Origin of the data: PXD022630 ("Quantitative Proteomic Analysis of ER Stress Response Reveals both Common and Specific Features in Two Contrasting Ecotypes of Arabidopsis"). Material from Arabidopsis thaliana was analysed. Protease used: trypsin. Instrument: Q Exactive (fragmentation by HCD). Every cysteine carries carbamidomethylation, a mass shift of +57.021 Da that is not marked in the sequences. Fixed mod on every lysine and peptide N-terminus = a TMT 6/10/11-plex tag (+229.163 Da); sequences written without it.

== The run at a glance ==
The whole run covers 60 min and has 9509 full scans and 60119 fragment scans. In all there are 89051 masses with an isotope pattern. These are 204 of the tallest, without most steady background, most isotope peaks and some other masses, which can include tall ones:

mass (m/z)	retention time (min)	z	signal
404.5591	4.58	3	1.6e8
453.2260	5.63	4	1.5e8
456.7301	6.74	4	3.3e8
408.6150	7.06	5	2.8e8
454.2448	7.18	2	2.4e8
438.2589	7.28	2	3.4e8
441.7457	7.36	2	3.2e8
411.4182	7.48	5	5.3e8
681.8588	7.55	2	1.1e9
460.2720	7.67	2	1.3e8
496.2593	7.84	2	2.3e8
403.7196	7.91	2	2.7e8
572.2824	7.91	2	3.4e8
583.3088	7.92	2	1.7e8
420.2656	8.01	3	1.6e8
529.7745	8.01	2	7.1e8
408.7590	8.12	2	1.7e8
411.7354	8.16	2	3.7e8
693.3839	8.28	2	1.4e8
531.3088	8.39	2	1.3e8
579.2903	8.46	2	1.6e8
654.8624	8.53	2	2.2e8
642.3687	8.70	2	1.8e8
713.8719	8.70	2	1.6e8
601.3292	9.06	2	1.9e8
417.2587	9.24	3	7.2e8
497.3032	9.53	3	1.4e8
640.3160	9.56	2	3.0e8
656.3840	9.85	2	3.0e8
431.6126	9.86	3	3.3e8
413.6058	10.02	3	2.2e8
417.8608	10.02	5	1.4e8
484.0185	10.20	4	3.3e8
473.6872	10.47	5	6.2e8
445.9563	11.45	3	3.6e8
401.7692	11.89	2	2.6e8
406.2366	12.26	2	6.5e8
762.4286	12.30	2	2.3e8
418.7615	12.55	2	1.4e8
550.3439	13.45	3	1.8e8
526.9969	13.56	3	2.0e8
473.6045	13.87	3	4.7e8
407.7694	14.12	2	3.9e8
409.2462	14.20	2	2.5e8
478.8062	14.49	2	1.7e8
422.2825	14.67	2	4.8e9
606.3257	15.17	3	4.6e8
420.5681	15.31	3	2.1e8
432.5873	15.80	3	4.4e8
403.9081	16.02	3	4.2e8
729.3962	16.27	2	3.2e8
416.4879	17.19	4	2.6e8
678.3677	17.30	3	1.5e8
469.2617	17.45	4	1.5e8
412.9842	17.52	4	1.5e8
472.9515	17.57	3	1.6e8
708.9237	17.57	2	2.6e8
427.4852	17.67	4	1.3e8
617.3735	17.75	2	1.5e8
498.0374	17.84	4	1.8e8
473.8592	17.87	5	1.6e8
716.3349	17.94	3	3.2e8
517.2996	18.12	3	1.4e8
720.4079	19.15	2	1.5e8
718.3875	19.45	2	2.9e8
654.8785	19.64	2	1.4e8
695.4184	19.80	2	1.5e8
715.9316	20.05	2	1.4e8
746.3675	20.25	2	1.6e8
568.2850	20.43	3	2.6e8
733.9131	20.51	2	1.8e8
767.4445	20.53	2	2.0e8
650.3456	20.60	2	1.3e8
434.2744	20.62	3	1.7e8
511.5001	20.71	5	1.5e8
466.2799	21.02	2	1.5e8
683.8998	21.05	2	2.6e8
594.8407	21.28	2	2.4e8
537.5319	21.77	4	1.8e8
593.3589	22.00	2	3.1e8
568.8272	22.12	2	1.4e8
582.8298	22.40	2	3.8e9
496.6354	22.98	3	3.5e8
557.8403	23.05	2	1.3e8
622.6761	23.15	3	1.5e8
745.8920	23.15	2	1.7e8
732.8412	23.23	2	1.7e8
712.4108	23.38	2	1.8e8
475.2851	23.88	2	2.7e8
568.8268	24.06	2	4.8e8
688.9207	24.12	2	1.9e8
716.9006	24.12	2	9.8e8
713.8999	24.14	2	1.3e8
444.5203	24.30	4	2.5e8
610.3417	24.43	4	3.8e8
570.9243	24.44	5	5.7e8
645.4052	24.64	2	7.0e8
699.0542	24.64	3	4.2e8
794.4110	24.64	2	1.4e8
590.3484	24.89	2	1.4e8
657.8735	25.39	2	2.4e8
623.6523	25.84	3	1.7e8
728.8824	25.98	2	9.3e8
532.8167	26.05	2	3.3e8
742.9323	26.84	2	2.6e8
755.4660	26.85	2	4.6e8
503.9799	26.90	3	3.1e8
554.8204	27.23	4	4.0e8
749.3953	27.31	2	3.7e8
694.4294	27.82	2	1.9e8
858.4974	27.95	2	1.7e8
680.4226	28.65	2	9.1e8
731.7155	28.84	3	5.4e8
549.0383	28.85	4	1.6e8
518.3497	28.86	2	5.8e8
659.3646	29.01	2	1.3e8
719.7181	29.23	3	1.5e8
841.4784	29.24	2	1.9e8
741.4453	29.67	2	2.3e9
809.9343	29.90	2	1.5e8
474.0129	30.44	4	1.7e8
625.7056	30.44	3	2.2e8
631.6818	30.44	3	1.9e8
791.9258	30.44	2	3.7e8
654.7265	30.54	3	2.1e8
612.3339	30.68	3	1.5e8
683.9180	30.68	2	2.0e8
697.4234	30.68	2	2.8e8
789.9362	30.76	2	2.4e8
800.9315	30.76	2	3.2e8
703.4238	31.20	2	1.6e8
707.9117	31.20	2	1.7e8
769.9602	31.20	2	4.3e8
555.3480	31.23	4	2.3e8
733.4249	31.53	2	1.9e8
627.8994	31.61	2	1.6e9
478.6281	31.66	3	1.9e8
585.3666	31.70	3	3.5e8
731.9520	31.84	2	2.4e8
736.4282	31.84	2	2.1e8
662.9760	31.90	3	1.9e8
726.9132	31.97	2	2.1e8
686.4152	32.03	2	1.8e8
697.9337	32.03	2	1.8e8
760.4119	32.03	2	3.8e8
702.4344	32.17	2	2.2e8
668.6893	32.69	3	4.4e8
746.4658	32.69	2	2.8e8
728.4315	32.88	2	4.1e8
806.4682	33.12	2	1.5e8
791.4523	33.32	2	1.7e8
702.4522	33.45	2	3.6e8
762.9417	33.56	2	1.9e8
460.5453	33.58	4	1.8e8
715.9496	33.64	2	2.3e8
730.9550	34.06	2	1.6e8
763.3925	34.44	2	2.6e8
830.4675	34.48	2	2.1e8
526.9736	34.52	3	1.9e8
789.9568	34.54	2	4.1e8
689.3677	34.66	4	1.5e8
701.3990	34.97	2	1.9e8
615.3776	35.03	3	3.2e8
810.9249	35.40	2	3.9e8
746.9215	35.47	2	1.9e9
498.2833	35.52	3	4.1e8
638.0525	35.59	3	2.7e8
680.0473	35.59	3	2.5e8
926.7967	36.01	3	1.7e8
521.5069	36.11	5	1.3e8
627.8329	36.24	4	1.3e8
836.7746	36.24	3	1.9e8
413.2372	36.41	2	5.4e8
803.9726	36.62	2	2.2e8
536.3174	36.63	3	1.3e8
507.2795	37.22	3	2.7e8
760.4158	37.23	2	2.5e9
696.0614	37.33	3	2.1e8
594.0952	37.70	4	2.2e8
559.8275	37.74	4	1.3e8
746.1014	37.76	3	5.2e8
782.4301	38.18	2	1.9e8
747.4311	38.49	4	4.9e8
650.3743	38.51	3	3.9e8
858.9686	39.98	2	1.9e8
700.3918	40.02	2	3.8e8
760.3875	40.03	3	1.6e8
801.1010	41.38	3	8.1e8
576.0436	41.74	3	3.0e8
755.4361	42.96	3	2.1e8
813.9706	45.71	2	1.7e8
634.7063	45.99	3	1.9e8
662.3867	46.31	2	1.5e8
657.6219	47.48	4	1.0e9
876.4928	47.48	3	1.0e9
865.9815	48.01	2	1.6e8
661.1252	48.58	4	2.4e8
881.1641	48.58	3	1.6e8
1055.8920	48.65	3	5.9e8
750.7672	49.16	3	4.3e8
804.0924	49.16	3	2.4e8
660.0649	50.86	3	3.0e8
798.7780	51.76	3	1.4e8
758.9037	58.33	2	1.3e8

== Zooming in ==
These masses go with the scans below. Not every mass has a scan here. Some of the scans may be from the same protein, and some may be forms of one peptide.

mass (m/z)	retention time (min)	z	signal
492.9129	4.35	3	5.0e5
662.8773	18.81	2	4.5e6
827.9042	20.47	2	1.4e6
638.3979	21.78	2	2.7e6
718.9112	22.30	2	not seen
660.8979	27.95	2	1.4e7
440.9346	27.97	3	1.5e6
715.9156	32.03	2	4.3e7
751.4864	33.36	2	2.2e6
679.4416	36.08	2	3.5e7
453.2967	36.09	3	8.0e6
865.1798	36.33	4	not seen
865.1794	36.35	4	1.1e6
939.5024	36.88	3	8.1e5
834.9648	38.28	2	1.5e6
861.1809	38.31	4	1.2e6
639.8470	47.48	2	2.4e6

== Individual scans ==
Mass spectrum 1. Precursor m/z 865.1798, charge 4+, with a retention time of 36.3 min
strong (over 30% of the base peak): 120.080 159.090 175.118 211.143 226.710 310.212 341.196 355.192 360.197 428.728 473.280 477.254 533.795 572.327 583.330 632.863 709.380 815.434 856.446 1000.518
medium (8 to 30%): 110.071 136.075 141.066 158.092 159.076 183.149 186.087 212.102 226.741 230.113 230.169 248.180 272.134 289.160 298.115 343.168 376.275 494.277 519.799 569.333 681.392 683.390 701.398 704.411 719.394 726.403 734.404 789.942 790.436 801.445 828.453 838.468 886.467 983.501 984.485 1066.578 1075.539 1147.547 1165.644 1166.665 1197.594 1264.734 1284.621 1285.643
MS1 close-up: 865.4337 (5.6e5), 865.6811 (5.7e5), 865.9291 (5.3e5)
Peptide matches:
1. LNDHFPLVVWQTGSGTQSNM[+15.9949]NANEVIANR (0.99)
Peak annotations:
ion	m/z
imm H	110.071
imm F	120.080
internal TG-H2O	141.066
y1-NH3	158.092
internal TG	159.076
imm W	159.090
y1	175.118
internal PL-CO	183.149
internal NA	186.087
internal PL	211.143
internal QT-H2O	212.102
internal QT	230.113
intact tag	230.169
y2-NH3	272.134
y2	289.160
internal PLV	310.212
y3-NH3	343.168
b4++	355.192
y3	360.197
b5++	428.728
y4	473.280
b6++	477.254
b7++	533.795
b3	572.327
b8++	583.330
b9++	632.863
a4	681.392
y6	701.398
b4	709.380
y7	815.434
a5	828.453
b5	856.446
y8	886.467
y9	1000.518
b7	1066.578
y10	1147.547
b8	1165.644
b8 M+1	1166.665
y11-CH4SO	1197.594
y12-CH4SO	1284.621
y12-CH4SO M+1	1285.643

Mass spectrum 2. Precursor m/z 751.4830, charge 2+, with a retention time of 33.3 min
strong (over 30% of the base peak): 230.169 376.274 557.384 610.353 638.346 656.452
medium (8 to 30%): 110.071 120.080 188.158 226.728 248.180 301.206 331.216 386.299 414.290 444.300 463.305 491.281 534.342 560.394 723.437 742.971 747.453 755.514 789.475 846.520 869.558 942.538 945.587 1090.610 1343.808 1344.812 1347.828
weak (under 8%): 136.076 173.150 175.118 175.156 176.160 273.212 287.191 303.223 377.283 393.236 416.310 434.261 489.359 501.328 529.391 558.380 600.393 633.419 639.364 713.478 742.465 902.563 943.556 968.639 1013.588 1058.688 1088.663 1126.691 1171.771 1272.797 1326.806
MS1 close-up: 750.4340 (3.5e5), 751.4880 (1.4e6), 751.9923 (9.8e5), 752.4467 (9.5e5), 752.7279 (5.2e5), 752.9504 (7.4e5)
Peptide matches:
1. TLLVVNVASK (0.99)
Peak annotations:
ion	m/z
intact tag	230.169
a1	303.223
b1	331.216
y1	376.274
y1 M+1	377.283
a2	416.310
b2	444.300
y2	463.305
a3	529.391
y3	534.342
b3	557.384
b3 M+1	558.380
b4	656.452
precursor-NH3++	742.971
y5	747.453
b5	755.514
y6	846.520
b6	869.558
y7	945.587
b7	968.639
b9	1126.691

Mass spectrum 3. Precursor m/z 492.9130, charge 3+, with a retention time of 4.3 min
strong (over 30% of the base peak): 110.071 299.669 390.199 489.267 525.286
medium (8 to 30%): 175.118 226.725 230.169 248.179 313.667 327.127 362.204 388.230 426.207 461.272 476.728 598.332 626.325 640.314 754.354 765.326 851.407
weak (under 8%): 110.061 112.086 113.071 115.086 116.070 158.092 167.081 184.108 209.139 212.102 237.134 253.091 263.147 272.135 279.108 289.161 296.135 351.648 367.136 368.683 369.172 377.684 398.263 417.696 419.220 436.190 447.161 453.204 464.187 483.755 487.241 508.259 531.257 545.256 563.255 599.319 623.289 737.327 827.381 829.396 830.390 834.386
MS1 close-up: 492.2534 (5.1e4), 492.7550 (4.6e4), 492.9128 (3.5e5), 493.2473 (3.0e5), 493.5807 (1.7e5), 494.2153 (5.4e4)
Peptide matches:
1. CVHPNDHVNR (0.99)
Peak annotations:
ion	m/z
imm H	110.071
imm R-NH3	112.086
y1-NH3	158.092
y1	175.118
internal PN-CO	184.108
internal VH-CO	209.139
internal PN	212.102
intact tag	230.169
internal VH	237.134
internal DH	253.091
y4++	263.147
y2-NH3	272.135
y2	289.161
b3++	313.667
internal PND	327.127
internal NDH	367.136
y6-NH3++	369.172
y6++	377.684
y3	388.230
b1	390.199
y7-NH3++	417.696
y7++	426.207
a2	461.272
internal HPND	464.187
b6++	476.728
precursor-NH3+++	487.241
b2	489.267
y4-NH3	508.259
y4	525.286
b7++	545.256
internal PNDHV	563.255
a3	598.332
y5-NH3	623.289
b3	626.325
y5	640.314
y6-NH3	737.327
y6	754.354
y7-NH3	834.386
y7	851.407

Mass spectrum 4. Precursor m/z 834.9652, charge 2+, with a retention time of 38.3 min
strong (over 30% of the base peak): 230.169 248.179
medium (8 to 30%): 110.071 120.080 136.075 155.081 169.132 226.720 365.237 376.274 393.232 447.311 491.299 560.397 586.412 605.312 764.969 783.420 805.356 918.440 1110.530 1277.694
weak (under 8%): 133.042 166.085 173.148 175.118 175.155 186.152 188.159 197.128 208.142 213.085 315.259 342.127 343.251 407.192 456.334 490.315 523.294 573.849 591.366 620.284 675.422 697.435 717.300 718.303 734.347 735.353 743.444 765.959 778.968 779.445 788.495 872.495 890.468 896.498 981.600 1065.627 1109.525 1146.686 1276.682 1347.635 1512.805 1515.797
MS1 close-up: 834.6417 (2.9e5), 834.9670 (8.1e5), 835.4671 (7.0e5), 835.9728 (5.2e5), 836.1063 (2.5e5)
Peptide matches:
1. YPDEFLDIAK (0.99)
Peak annotations:
ion	m/z
imm F	120.080
imm Y	136.075
intact tag	230.169
internal PDE	342.127
a1	365.237
y1	376.274
b1	393.232
y2	447.311
y3	560.397
b3	605.312
y4	675.422
internal PDEFLD	717.300
b4	734.347
y5	788.495
b7	1109.525
y9	1276.682

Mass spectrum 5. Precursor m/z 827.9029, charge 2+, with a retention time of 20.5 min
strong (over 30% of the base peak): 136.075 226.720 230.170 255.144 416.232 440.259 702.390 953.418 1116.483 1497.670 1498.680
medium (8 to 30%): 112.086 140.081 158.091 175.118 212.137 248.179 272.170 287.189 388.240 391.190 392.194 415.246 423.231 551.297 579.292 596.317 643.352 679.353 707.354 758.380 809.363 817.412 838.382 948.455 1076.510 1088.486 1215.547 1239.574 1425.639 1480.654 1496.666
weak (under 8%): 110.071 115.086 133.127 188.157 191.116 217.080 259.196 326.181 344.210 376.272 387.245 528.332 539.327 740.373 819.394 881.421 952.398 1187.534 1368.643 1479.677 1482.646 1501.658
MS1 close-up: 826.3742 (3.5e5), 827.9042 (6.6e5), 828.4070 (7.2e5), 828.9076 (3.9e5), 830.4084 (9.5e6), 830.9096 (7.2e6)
Peptide matches:
1. GEYQMDYVPAPR (0.99)
Peak annotations:
ion	m/z
imm R-NH3	112.086
imm Y	136.075
y1-NH3	158.091
y1	175.118
intact tag	230.170
y2-NH3	255.144
a1	259.196
y2	272.170
b1	287.189
y3-NH3	326.181
a2	388.240
b2	416.232
y4-NH3	423.231
y4	440.259
y5	539.327
a3	551.297
b3	579.292
a4	679.353
y6	702.390
b4	707.354
y7	817.412
precursor-NH3++	819.394
y8	948.455
b6	953.418
y9	1076.510
a7	1088.486
b7	1116.483
b8	1215.547
y10	1239.574

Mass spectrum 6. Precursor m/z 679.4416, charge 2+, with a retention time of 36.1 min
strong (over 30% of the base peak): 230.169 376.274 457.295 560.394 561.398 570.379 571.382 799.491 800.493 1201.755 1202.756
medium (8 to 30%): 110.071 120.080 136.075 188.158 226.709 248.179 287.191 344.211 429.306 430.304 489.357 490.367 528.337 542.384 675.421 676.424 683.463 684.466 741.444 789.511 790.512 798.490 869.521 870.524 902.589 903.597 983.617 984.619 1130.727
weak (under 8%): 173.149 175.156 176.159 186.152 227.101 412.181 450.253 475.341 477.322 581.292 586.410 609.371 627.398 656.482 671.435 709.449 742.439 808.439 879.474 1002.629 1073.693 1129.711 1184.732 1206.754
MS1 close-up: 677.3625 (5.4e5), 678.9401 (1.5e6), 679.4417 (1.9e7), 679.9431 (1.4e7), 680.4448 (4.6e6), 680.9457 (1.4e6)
Peptide matches:
1. GGLLIDAIK (0.99)
Peak annotations:
ion	m/z
intact tag	230.169
b1	287.191
b2	344.211
y1	376.274
b3	457.295
y2	489.357
y3-H2O	542.384
y3	560.394
b4	570.379
y4	675.421
b5	683.463
b6	798.490
b7	869.521
Looks chimeric with: QAVVNPENTFFSVK [z=3] - y2 475.341, b3 528.337, b4 627.398, y4 709.449, b5 741.444

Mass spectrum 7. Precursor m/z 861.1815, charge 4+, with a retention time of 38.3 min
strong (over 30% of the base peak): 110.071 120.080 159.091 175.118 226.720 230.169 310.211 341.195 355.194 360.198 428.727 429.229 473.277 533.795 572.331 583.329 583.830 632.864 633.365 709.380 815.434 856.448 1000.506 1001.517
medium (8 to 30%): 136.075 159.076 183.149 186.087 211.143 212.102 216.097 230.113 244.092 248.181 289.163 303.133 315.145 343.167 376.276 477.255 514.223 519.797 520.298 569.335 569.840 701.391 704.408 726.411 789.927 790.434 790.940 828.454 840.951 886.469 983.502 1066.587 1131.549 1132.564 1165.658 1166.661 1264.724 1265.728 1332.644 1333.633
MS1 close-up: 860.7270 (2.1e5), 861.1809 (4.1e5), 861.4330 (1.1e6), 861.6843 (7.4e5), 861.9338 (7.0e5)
Compared with scan 1, this peptide measures about 15.99 Da lighter. Shared peaks include scan 1's y1, y2, y3, y4, y6, y7, y8 and y9. Shifted by that mass: scan 1's y10 to 1131.549.
Peptide matches:
1. LNDHFPLVVWQTGSGTQSNMNANEVIANR (0.99)
Peak annotations:
ion	m/z
imm H	110.071
imm F	120.080
internal TG	159.076
imm W	159.091
y1	175.118
internal PL-CO	183.149
internal NA	186.087
internal PL	211.143
internal QT-H2O	212.102
internal QS	216.097
internal QT	230.113
intact tag	230.169
internal NE	244.092
y2	289.163
internal TGSG	303.133
internal PLV	310.211
internal WQ	315.145
y3-NH3	343.167
b4++	355.194
y3	360.198
b5++	428.727
y4	473.277
b6++	477.255
b7++	533.795
b8++	583.329
b8++ M+1	583.830
b9++	632.864
b9++ M+1	633.365
y6	701.391
b4	709.380
b11++	789.927
b11++ M+1	790.434
b11++ M+2	790.940
y7	815.434
a5	828.454
b5	856.448
y8	886.469
y9	1000.506
y9 M+1	1001.517
b7	1066.587
y10	1131.549
y10 M+1	1132.564
b8	1165.658
b8 M+1	1166.661
b9	1264.724

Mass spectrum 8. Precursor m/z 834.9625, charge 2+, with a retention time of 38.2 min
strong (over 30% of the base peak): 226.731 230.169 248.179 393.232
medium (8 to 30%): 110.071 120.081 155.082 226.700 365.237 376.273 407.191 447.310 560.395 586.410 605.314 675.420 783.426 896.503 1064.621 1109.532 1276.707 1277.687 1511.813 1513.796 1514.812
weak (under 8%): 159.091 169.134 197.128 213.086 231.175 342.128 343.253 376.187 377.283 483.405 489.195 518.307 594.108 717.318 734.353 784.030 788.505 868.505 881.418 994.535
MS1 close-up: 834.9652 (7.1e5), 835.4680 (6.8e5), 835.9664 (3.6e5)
The same precursor as scan 4 and at about the same time. Shared peaks include scan 4's b4, b7, y1, y2, y3, y4, y5 and y9.
Peptide matches:
1. YPDEFLDIAK (0.99)
Peak annotations:
ion	m/z
imm F	120.081
intact tag	230.169
intact tag M+1	231.175
internal PDE	342.128
a1	365.237
internal FLD	376.187
y1	376.273
y1 M+1	377.283
b1	393.232
y2	447.310
internal PDEF	489.195
y3	560.395
b3	605.314
y4	675.420
b4	734.353
y5	788.505
b5	881.418
y7	1064.621
b7	1109.532
y9	1276.707

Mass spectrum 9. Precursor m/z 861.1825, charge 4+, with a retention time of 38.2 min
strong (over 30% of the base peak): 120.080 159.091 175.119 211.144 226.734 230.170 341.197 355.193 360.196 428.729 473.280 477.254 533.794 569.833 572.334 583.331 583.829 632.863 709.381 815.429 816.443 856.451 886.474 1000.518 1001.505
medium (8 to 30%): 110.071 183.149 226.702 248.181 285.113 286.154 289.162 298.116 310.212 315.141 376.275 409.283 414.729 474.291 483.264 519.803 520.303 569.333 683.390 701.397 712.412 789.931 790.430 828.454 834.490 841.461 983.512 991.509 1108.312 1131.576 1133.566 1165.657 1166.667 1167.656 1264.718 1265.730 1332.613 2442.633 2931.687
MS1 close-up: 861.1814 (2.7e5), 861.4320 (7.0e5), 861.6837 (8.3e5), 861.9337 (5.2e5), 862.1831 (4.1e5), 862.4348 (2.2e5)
The same precursor as scan 7 and at about the same time. Shared peaks include that scan's y1, y2, y3, y4, y6, y7, y8 and y9.
Peptide matches:
1. LNDHFPLVVWQTGSGTQSNMNANEVIANR (0.99)
Peak annotations:
ion	m/z
imm H	110.071
imm F	120.080
imm W	159.091
y1	175.119
internal PL-CO	183.149
internal PL	211.144
intact tag	230.170
internal VW	286.154
y2	289.162
internal PLV	310.212
internal WQ	315.141
b4++	355.193
y3	360.196
internal PLVV	409.283
b5++	428.729
y4	473.280
y4 M+1	474.291
b6++	477.254
b7++	533.794
b8++	583.331
b8++ M+1	583.829
b9++	632.863
y6-H2O	683.390
y6	701.397
b4	709.381
b11++	789.931
y7	815.429
y7 M+1	816.443
a5	828.454
b5	856.451
y8	886.474
b16++	991.509
y9	1000.518
y9 M+1	1001.505
y10	1131.576
b8	1165.657
b9	1264.718
y12	1332.613

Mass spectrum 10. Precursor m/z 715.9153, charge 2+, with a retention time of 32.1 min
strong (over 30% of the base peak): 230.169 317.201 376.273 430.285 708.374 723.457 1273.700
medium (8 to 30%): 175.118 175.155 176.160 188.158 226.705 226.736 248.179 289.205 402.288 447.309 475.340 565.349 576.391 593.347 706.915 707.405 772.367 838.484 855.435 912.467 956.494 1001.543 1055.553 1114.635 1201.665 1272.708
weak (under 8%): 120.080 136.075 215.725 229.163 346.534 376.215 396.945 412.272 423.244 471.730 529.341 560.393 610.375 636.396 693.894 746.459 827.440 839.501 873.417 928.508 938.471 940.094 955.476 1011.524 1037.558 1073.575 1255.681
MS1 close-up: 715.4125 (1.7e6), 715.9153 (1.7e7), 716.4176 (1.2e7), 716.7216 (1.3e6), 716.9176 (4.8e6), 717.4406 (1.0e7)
Peptide matches:
1. SIYDFTVK (0.80)
2. SLYDFTVK (0.20)
These differ only by I and L, which have the same mass.
Peak annotations (top candidate):
ion	m/z
imm F	120.080
imm Y	136.075
intact tag	230.169
a1	289.205
b1	317.201
y1	376.273
a2	402.288
b2-H2O	412.272
b2	430.285
y2	475.340
a3	565.349
y3	576.391
b3	593.347
precursor-H2O++	706.915
precursor-NH3++	707.405
b4	708.374
y4	723.457
a5	827.440
y5	838.484
y5 M+1	839.501
b5	855.435
b6-H2O	938.471
b6	956.494
y6	1001.543
b7-H2O	1037.558
b7	1055.553
y7	1114.635

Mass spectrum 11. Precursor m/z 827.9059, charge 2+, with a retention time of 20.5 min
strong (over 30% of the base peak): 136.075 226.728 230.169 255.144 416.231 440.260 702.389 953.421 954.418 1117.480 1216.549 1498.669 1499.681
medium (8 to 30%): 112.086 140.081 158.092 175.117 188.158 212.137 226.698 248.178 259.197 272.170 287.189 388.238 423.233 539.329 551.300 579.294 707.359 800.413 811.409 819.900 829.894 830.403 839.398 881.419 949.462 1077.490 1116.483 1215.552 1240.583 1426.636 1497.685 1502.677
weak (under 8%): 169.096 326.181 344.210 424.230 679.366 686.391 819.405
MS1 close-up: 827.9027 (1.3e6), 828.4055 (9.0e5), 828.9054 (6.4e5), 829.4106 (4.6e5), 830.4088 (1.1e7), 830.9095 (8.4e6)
The same precursor as scan 5 and at about the same time. Shared peaks include that scan's b6, b7, b8, y1, y2, y4, y5 and y6.
Peptide matches:
1. GEYQMDYVPAPR (0.99)
Peak annotations:
ion	m/z
imm R-NH3	112.086
imm Y	136.075
y1-NH3	158.092
internal PA	169.096
y1	175.117
intact tag	230.169
y2-NH3	255.144
a1	259.197
y2	272.170
b1	287.189
y3-NH3	326.181
a2	388.238
b2	416.231
y4-NH3	423.233
y4-NH3 M+1	424.230
y4	440.260
y5	539.329
a3	551.300
b3	579.294
a4	679.366
y6	702.389
b4	707.359
b6	953.421
b6 M+1	954.418
b7	1116.483
b8	1215.552

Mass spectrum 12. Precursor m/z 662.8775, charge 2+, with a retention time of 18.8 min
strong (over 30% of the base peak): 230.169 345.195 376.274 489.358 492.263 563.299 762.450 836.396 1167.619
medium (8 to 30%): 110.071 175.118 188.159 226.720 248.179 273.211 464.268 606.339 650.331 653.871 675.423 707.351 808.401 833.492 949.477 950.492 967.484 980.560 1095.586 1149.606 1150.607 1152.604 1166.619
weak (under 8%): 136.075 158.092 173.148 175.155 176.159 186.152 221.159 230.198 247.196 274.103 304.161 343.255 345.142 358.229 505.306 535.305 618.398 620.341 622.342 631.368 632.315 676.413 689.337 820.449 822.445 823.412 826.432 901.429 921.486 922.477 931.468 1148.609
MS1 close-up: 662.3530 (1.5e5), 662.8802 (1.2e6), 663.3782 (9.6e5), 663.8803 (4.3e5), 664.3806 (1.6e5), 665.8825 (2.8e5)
Peptide matches:
1. DFASGEIK (0.99)
Peak annotations:
ion	m/z
intact tag	230.169
internal SGE	274.103
internal ASGE	345.142
b1	345.195
y1	376.274
a2	464.268
y2	489.358
b2	492.263
a3	535.305
b3	563.299
y3	618.398
a4	622.342
b4-H2O	632.315
b4	650.331
precursor-H2O++	653.871
y4	675.423
b5-H2O	689.337
b5	707.351
y5	762.450
a6	808.401
y6	833.492
b6	836.396
a7	921.486
a7 M+1	922.477
b7-H2O	931.468
b7	949.477
b7 M+1	950.492
y7	980.560

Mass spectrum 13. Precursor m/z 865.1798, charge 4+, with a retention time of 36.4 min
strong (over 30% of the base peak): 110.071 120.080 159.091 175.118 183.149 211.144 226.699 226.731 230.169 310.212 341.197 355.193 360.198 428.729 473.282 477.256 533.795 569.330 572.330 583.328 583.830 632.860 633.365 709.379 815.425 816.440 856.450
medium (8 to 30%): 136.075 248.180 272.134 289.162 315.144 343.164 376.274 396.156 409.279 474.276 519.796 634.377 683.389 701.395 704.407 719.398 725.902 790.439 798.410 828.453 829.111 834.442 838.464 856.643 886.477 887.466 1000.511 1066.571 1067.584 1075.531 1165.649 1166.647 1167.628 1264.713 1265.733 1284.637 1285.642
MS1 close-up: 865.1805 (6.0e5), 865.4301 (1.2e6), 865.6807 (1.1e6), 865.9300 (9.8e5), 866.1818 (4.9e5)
Same precursor as scan 1 and at about the same time. Recurring here: scan 1's y1, y2, y3, y4, y6, y7, y8 and y9.
Peptide matches:
1. LNDHFPLVVWQTGSGTQSNM[+15.9949]NANEVIANR (0.99)
Peak annotations:
ion	m/z
imm H	110.071
imm F	120.080
imm W	159.091
y1	175.118
internal PL-CO	183.149
internal PL	211.144
intact tag	230.169
y2-NH3	272.134
y2	289.162
internal PLV	310.212
internal WQ	315.144
y3-NH3	343.164
b4++	355.193
y3	360.198
internal PLVV	409.279
b5++	428.729
y4	473.282
b6++	477.256
b7++	533.795
b3	572.330
b8++	583.328
b8++ M+1	583.830
b9++	632.860
y6-H2O	683.389
y6	701.395
b4	709.379
b10++	725.902
y7-NH3	798.410
y7	815.425
y7 M+1	816.440
a5	828.453
b5	856.450
y8	886.477
y8 M+1	887.466
y9	1000.511
b7	1066.571
b7 M+1	1067.584
b8	1165.649
b8 M+1	1166.647
b9	1264.713
b9 M+1	1265.733
y12-CH4SO	1284.637
y12-CH4SO M+1	1285.642

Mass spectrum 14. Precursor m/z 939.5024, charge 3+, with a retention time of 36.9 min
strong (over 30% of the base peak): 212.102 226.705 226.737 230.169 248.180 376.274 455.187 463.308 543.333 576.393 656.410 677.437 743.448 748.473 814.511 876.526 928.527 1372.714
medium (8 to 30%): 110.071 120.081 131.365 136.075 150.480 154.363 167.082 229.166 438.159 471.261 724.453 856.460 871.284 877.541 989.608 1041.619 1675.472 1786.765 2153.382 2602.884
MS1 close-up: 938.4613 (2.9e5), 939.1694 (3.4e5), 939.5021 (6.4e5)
Peptide matches:
1. EAILSANLSEDPNQDIQATLSK picked at isotope +1 (0.90)
2. EAILSANLSEDPN[+0.9840]QDIQATLSK (0.05)
The extra dalton could be deamidation or an isotope peak.
Peak annotations (top candidate):
ion	m/z
internal PN	212.102
intact tag	230.169
y1	376.274
internal DPNQ	455.187
y2	463.308
b3	543.333
y3	576.393
b4	656.410
y4	677.437
b5	743.448
y5	748.473
y6	876.526
y6 M+1	877.541
b7	928.527
y7	989.608
b8	1041.619
b11	1372.714

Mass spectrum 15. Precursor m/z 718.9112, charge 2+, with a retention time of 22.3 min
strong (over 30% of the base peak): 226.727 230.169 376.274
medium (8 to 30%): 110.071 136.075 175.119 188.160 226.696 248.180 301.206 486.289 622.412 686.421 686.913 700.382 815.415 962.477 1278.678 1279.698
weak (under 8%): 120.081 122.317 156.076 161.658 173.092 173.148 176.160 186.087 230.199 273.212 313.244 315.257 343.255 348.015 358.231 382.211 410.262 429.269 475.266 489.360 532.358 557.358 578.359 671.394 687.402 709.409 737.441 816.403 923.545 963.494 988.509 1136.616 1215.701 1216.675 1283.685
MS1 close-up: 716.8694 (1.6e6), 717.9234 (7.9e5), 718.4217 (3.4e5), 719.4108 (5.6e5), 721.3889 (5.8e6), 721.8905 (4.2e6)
Peptide matches:
1. AGAGVDDFVK (0.99)
Peak annotations:
ion	m/z
imm F	120.081
internal GAG	186.087
intact tag	230.169
a1	273.212
b1	301.206
b2	358.231
y1	376.274
b3	429.269
b4	486.289
y3	622.412
b6	700.382
y4	737.441
b7	815.415
b8	962.477
b8 M+1	963.494
y9	1136.616

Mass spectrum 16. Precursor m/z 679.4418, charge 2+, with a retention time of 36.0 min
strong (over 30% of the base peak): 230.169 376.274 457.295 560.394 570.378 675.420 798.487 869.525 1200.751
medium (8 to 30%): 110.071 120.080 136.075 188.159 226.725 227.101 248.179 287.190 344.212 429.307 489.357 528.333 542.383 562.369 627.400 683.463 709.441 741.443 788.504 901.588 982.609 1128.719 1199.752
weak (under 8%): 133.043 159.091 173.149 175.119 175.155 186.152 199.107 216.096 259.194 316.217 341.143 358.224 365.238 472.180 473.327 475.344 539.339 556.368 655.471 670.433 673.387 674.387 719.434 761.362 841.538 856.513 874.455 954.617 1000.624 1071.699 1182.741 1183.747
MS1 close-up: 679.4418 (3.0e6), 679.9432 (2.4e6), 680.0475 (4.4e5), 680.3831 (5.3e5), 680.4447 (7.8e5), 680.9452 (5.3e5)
The same precursor as scan 6 and at about the same time. The peaks in common include that scan's b4, b5, b6, b7, y1, y2, y3 and y4.
Peptide matches:
1. GGLLIDAIK (0.99)
Peak annotations:
ion	m/z
intact tag	230.169
a1	259.194
b1	287.190
a2	316.217
b2	344.212
y1	376.274
b3	457.295
y2	489.357
y3-H2O	542.383
y3	560.394
b4	570.378
a5	655.471
precursor-H2O++	670.433
y4	675.420
b5	683.463
y5	788.504
b6	798.487
a7	841.538
b7	869.525
y6	901.588
a8	954.617
b8	982.609
y8	1071.699
Looks chimeric with: QAVVNPENTFFSVK [z=3] - y2 475.344, b3 528.333, y3 562.369, b4 627.400, y4 709.441, b5 741.443, y5 856.513

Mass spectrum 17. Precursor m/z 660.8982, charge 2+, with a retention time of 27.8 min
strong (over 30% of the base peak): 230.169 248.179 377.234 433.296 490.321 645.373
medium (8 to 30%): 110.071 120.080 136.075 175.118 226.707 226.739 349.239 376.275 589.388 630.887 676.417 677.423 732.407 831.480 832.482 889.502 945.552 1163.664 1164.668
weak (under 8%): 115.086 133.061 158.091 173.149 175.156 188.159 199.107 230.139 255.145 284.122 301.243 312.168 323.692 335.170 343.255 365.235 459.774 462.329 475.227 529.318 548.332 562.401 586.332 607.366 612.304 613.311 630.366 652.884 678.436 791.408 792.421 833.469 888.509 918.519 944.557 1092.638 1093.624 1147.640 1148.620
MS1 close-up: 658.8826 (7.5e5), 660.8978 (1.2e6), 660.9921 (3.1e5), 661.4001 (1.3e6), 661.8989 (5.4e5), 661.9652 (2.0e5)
Peptide matches:
1. FLVSPDGK (0.99)
Peak annotations:
ion	m/z
imm F	120.080
intact tag	230.169
a1	349.239
y1	376.275
b1	377.234
y2	433.296
a2	462.329
b2	490.321
y3	548.332
b3	589.388
y4	645.373
b4	676.417
y5	732.407
y6	831.480
b6	888.509
y7	944.557

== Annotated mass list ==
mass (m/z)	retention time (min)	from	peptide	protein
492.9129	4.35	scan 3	CVHPNDHVNR	FUM1
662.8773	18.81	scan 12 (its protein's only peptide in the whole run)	DFASGEIK	SPS1 (or a close relative) (rests on one peptide)
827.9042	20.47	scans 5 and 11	GEYQMDYVPAPR	Large ribosomal subunit protein mL46 (Q9MA21)
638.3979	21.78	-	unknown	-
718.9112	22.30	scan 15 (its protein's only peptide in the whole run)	AGAGVDDFVK	At4g13360 (rests on one peptide)
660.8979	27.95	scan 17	FLVSPDGK	GPX2
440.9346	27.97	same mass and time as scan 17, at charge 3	FLVSPDGK	GPX2
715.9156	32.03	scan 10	SIYDFTVK (I or L uncertain)	GPX2 (or a close relative)
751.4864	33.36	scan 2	TLLVVNVASK	GPX2
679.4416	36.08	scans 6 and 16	GGLLIDAIK	GPX2
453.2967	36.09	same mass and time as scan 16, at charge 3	GGLLIDAIK	GPX2
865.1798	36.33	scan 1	LNDHFPLVVWQTGSGTQSNM[+15.9949]NANEVIANR	FUM1 (or a close relative)
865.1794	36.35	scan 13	LNDHFPLVVWQTGSGTQSNM[+15.9949]NANEVIANR	FUM1 (or a close relative)
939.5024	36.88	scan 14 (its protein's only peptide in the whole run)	EAILSANLSEDPNQDIQATLSK picked at isotope +1	At4g13360 (rests on one peptide)
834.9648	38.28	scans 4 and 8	YPDEFLDIAK	Large ribosomal subunit protein mL46 (Q9MA21)
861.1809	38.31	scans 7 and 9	LNDHFPLVVWQTGSGTQSNMNANEVIANR	FUM1 (or a close relative)
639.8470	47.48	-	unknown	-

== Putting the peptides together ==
- Scans 1, 3, 7, 9 and 13: 2 peptides of Fumarate hydratase 1, mitochondrial (FUM1, P93033). These scans cover residues 114-142 and 155-164 of its 492 residues. 1 of the peptides could also come from a close relative.
- Scans 2, 6, 10, 16 and 17: 4 peptides of Probable glutathione peroxidase 2 (GPX2, O04922). These scans cover residues 8-15, 31-40, 121-129 and 135-142 of its 169 residues. 1 of the peptides could also come from a close relative.
- Scans 4, 5, 8 and 11: 2 peptides of Large ribosomal subunit protein mL46 (Q9MA21). These scans cover residues 65-74 and 97-108 of its 254 residues.
- Scans 14 and 15: 2 peptides of 3-hydroxyisobutyryl-CoA hydrolase-like protein 3, mitochondrial (At4g13360, Q9T0K7). These scans cover residues 42-51 and 245-266 of its 421 residues.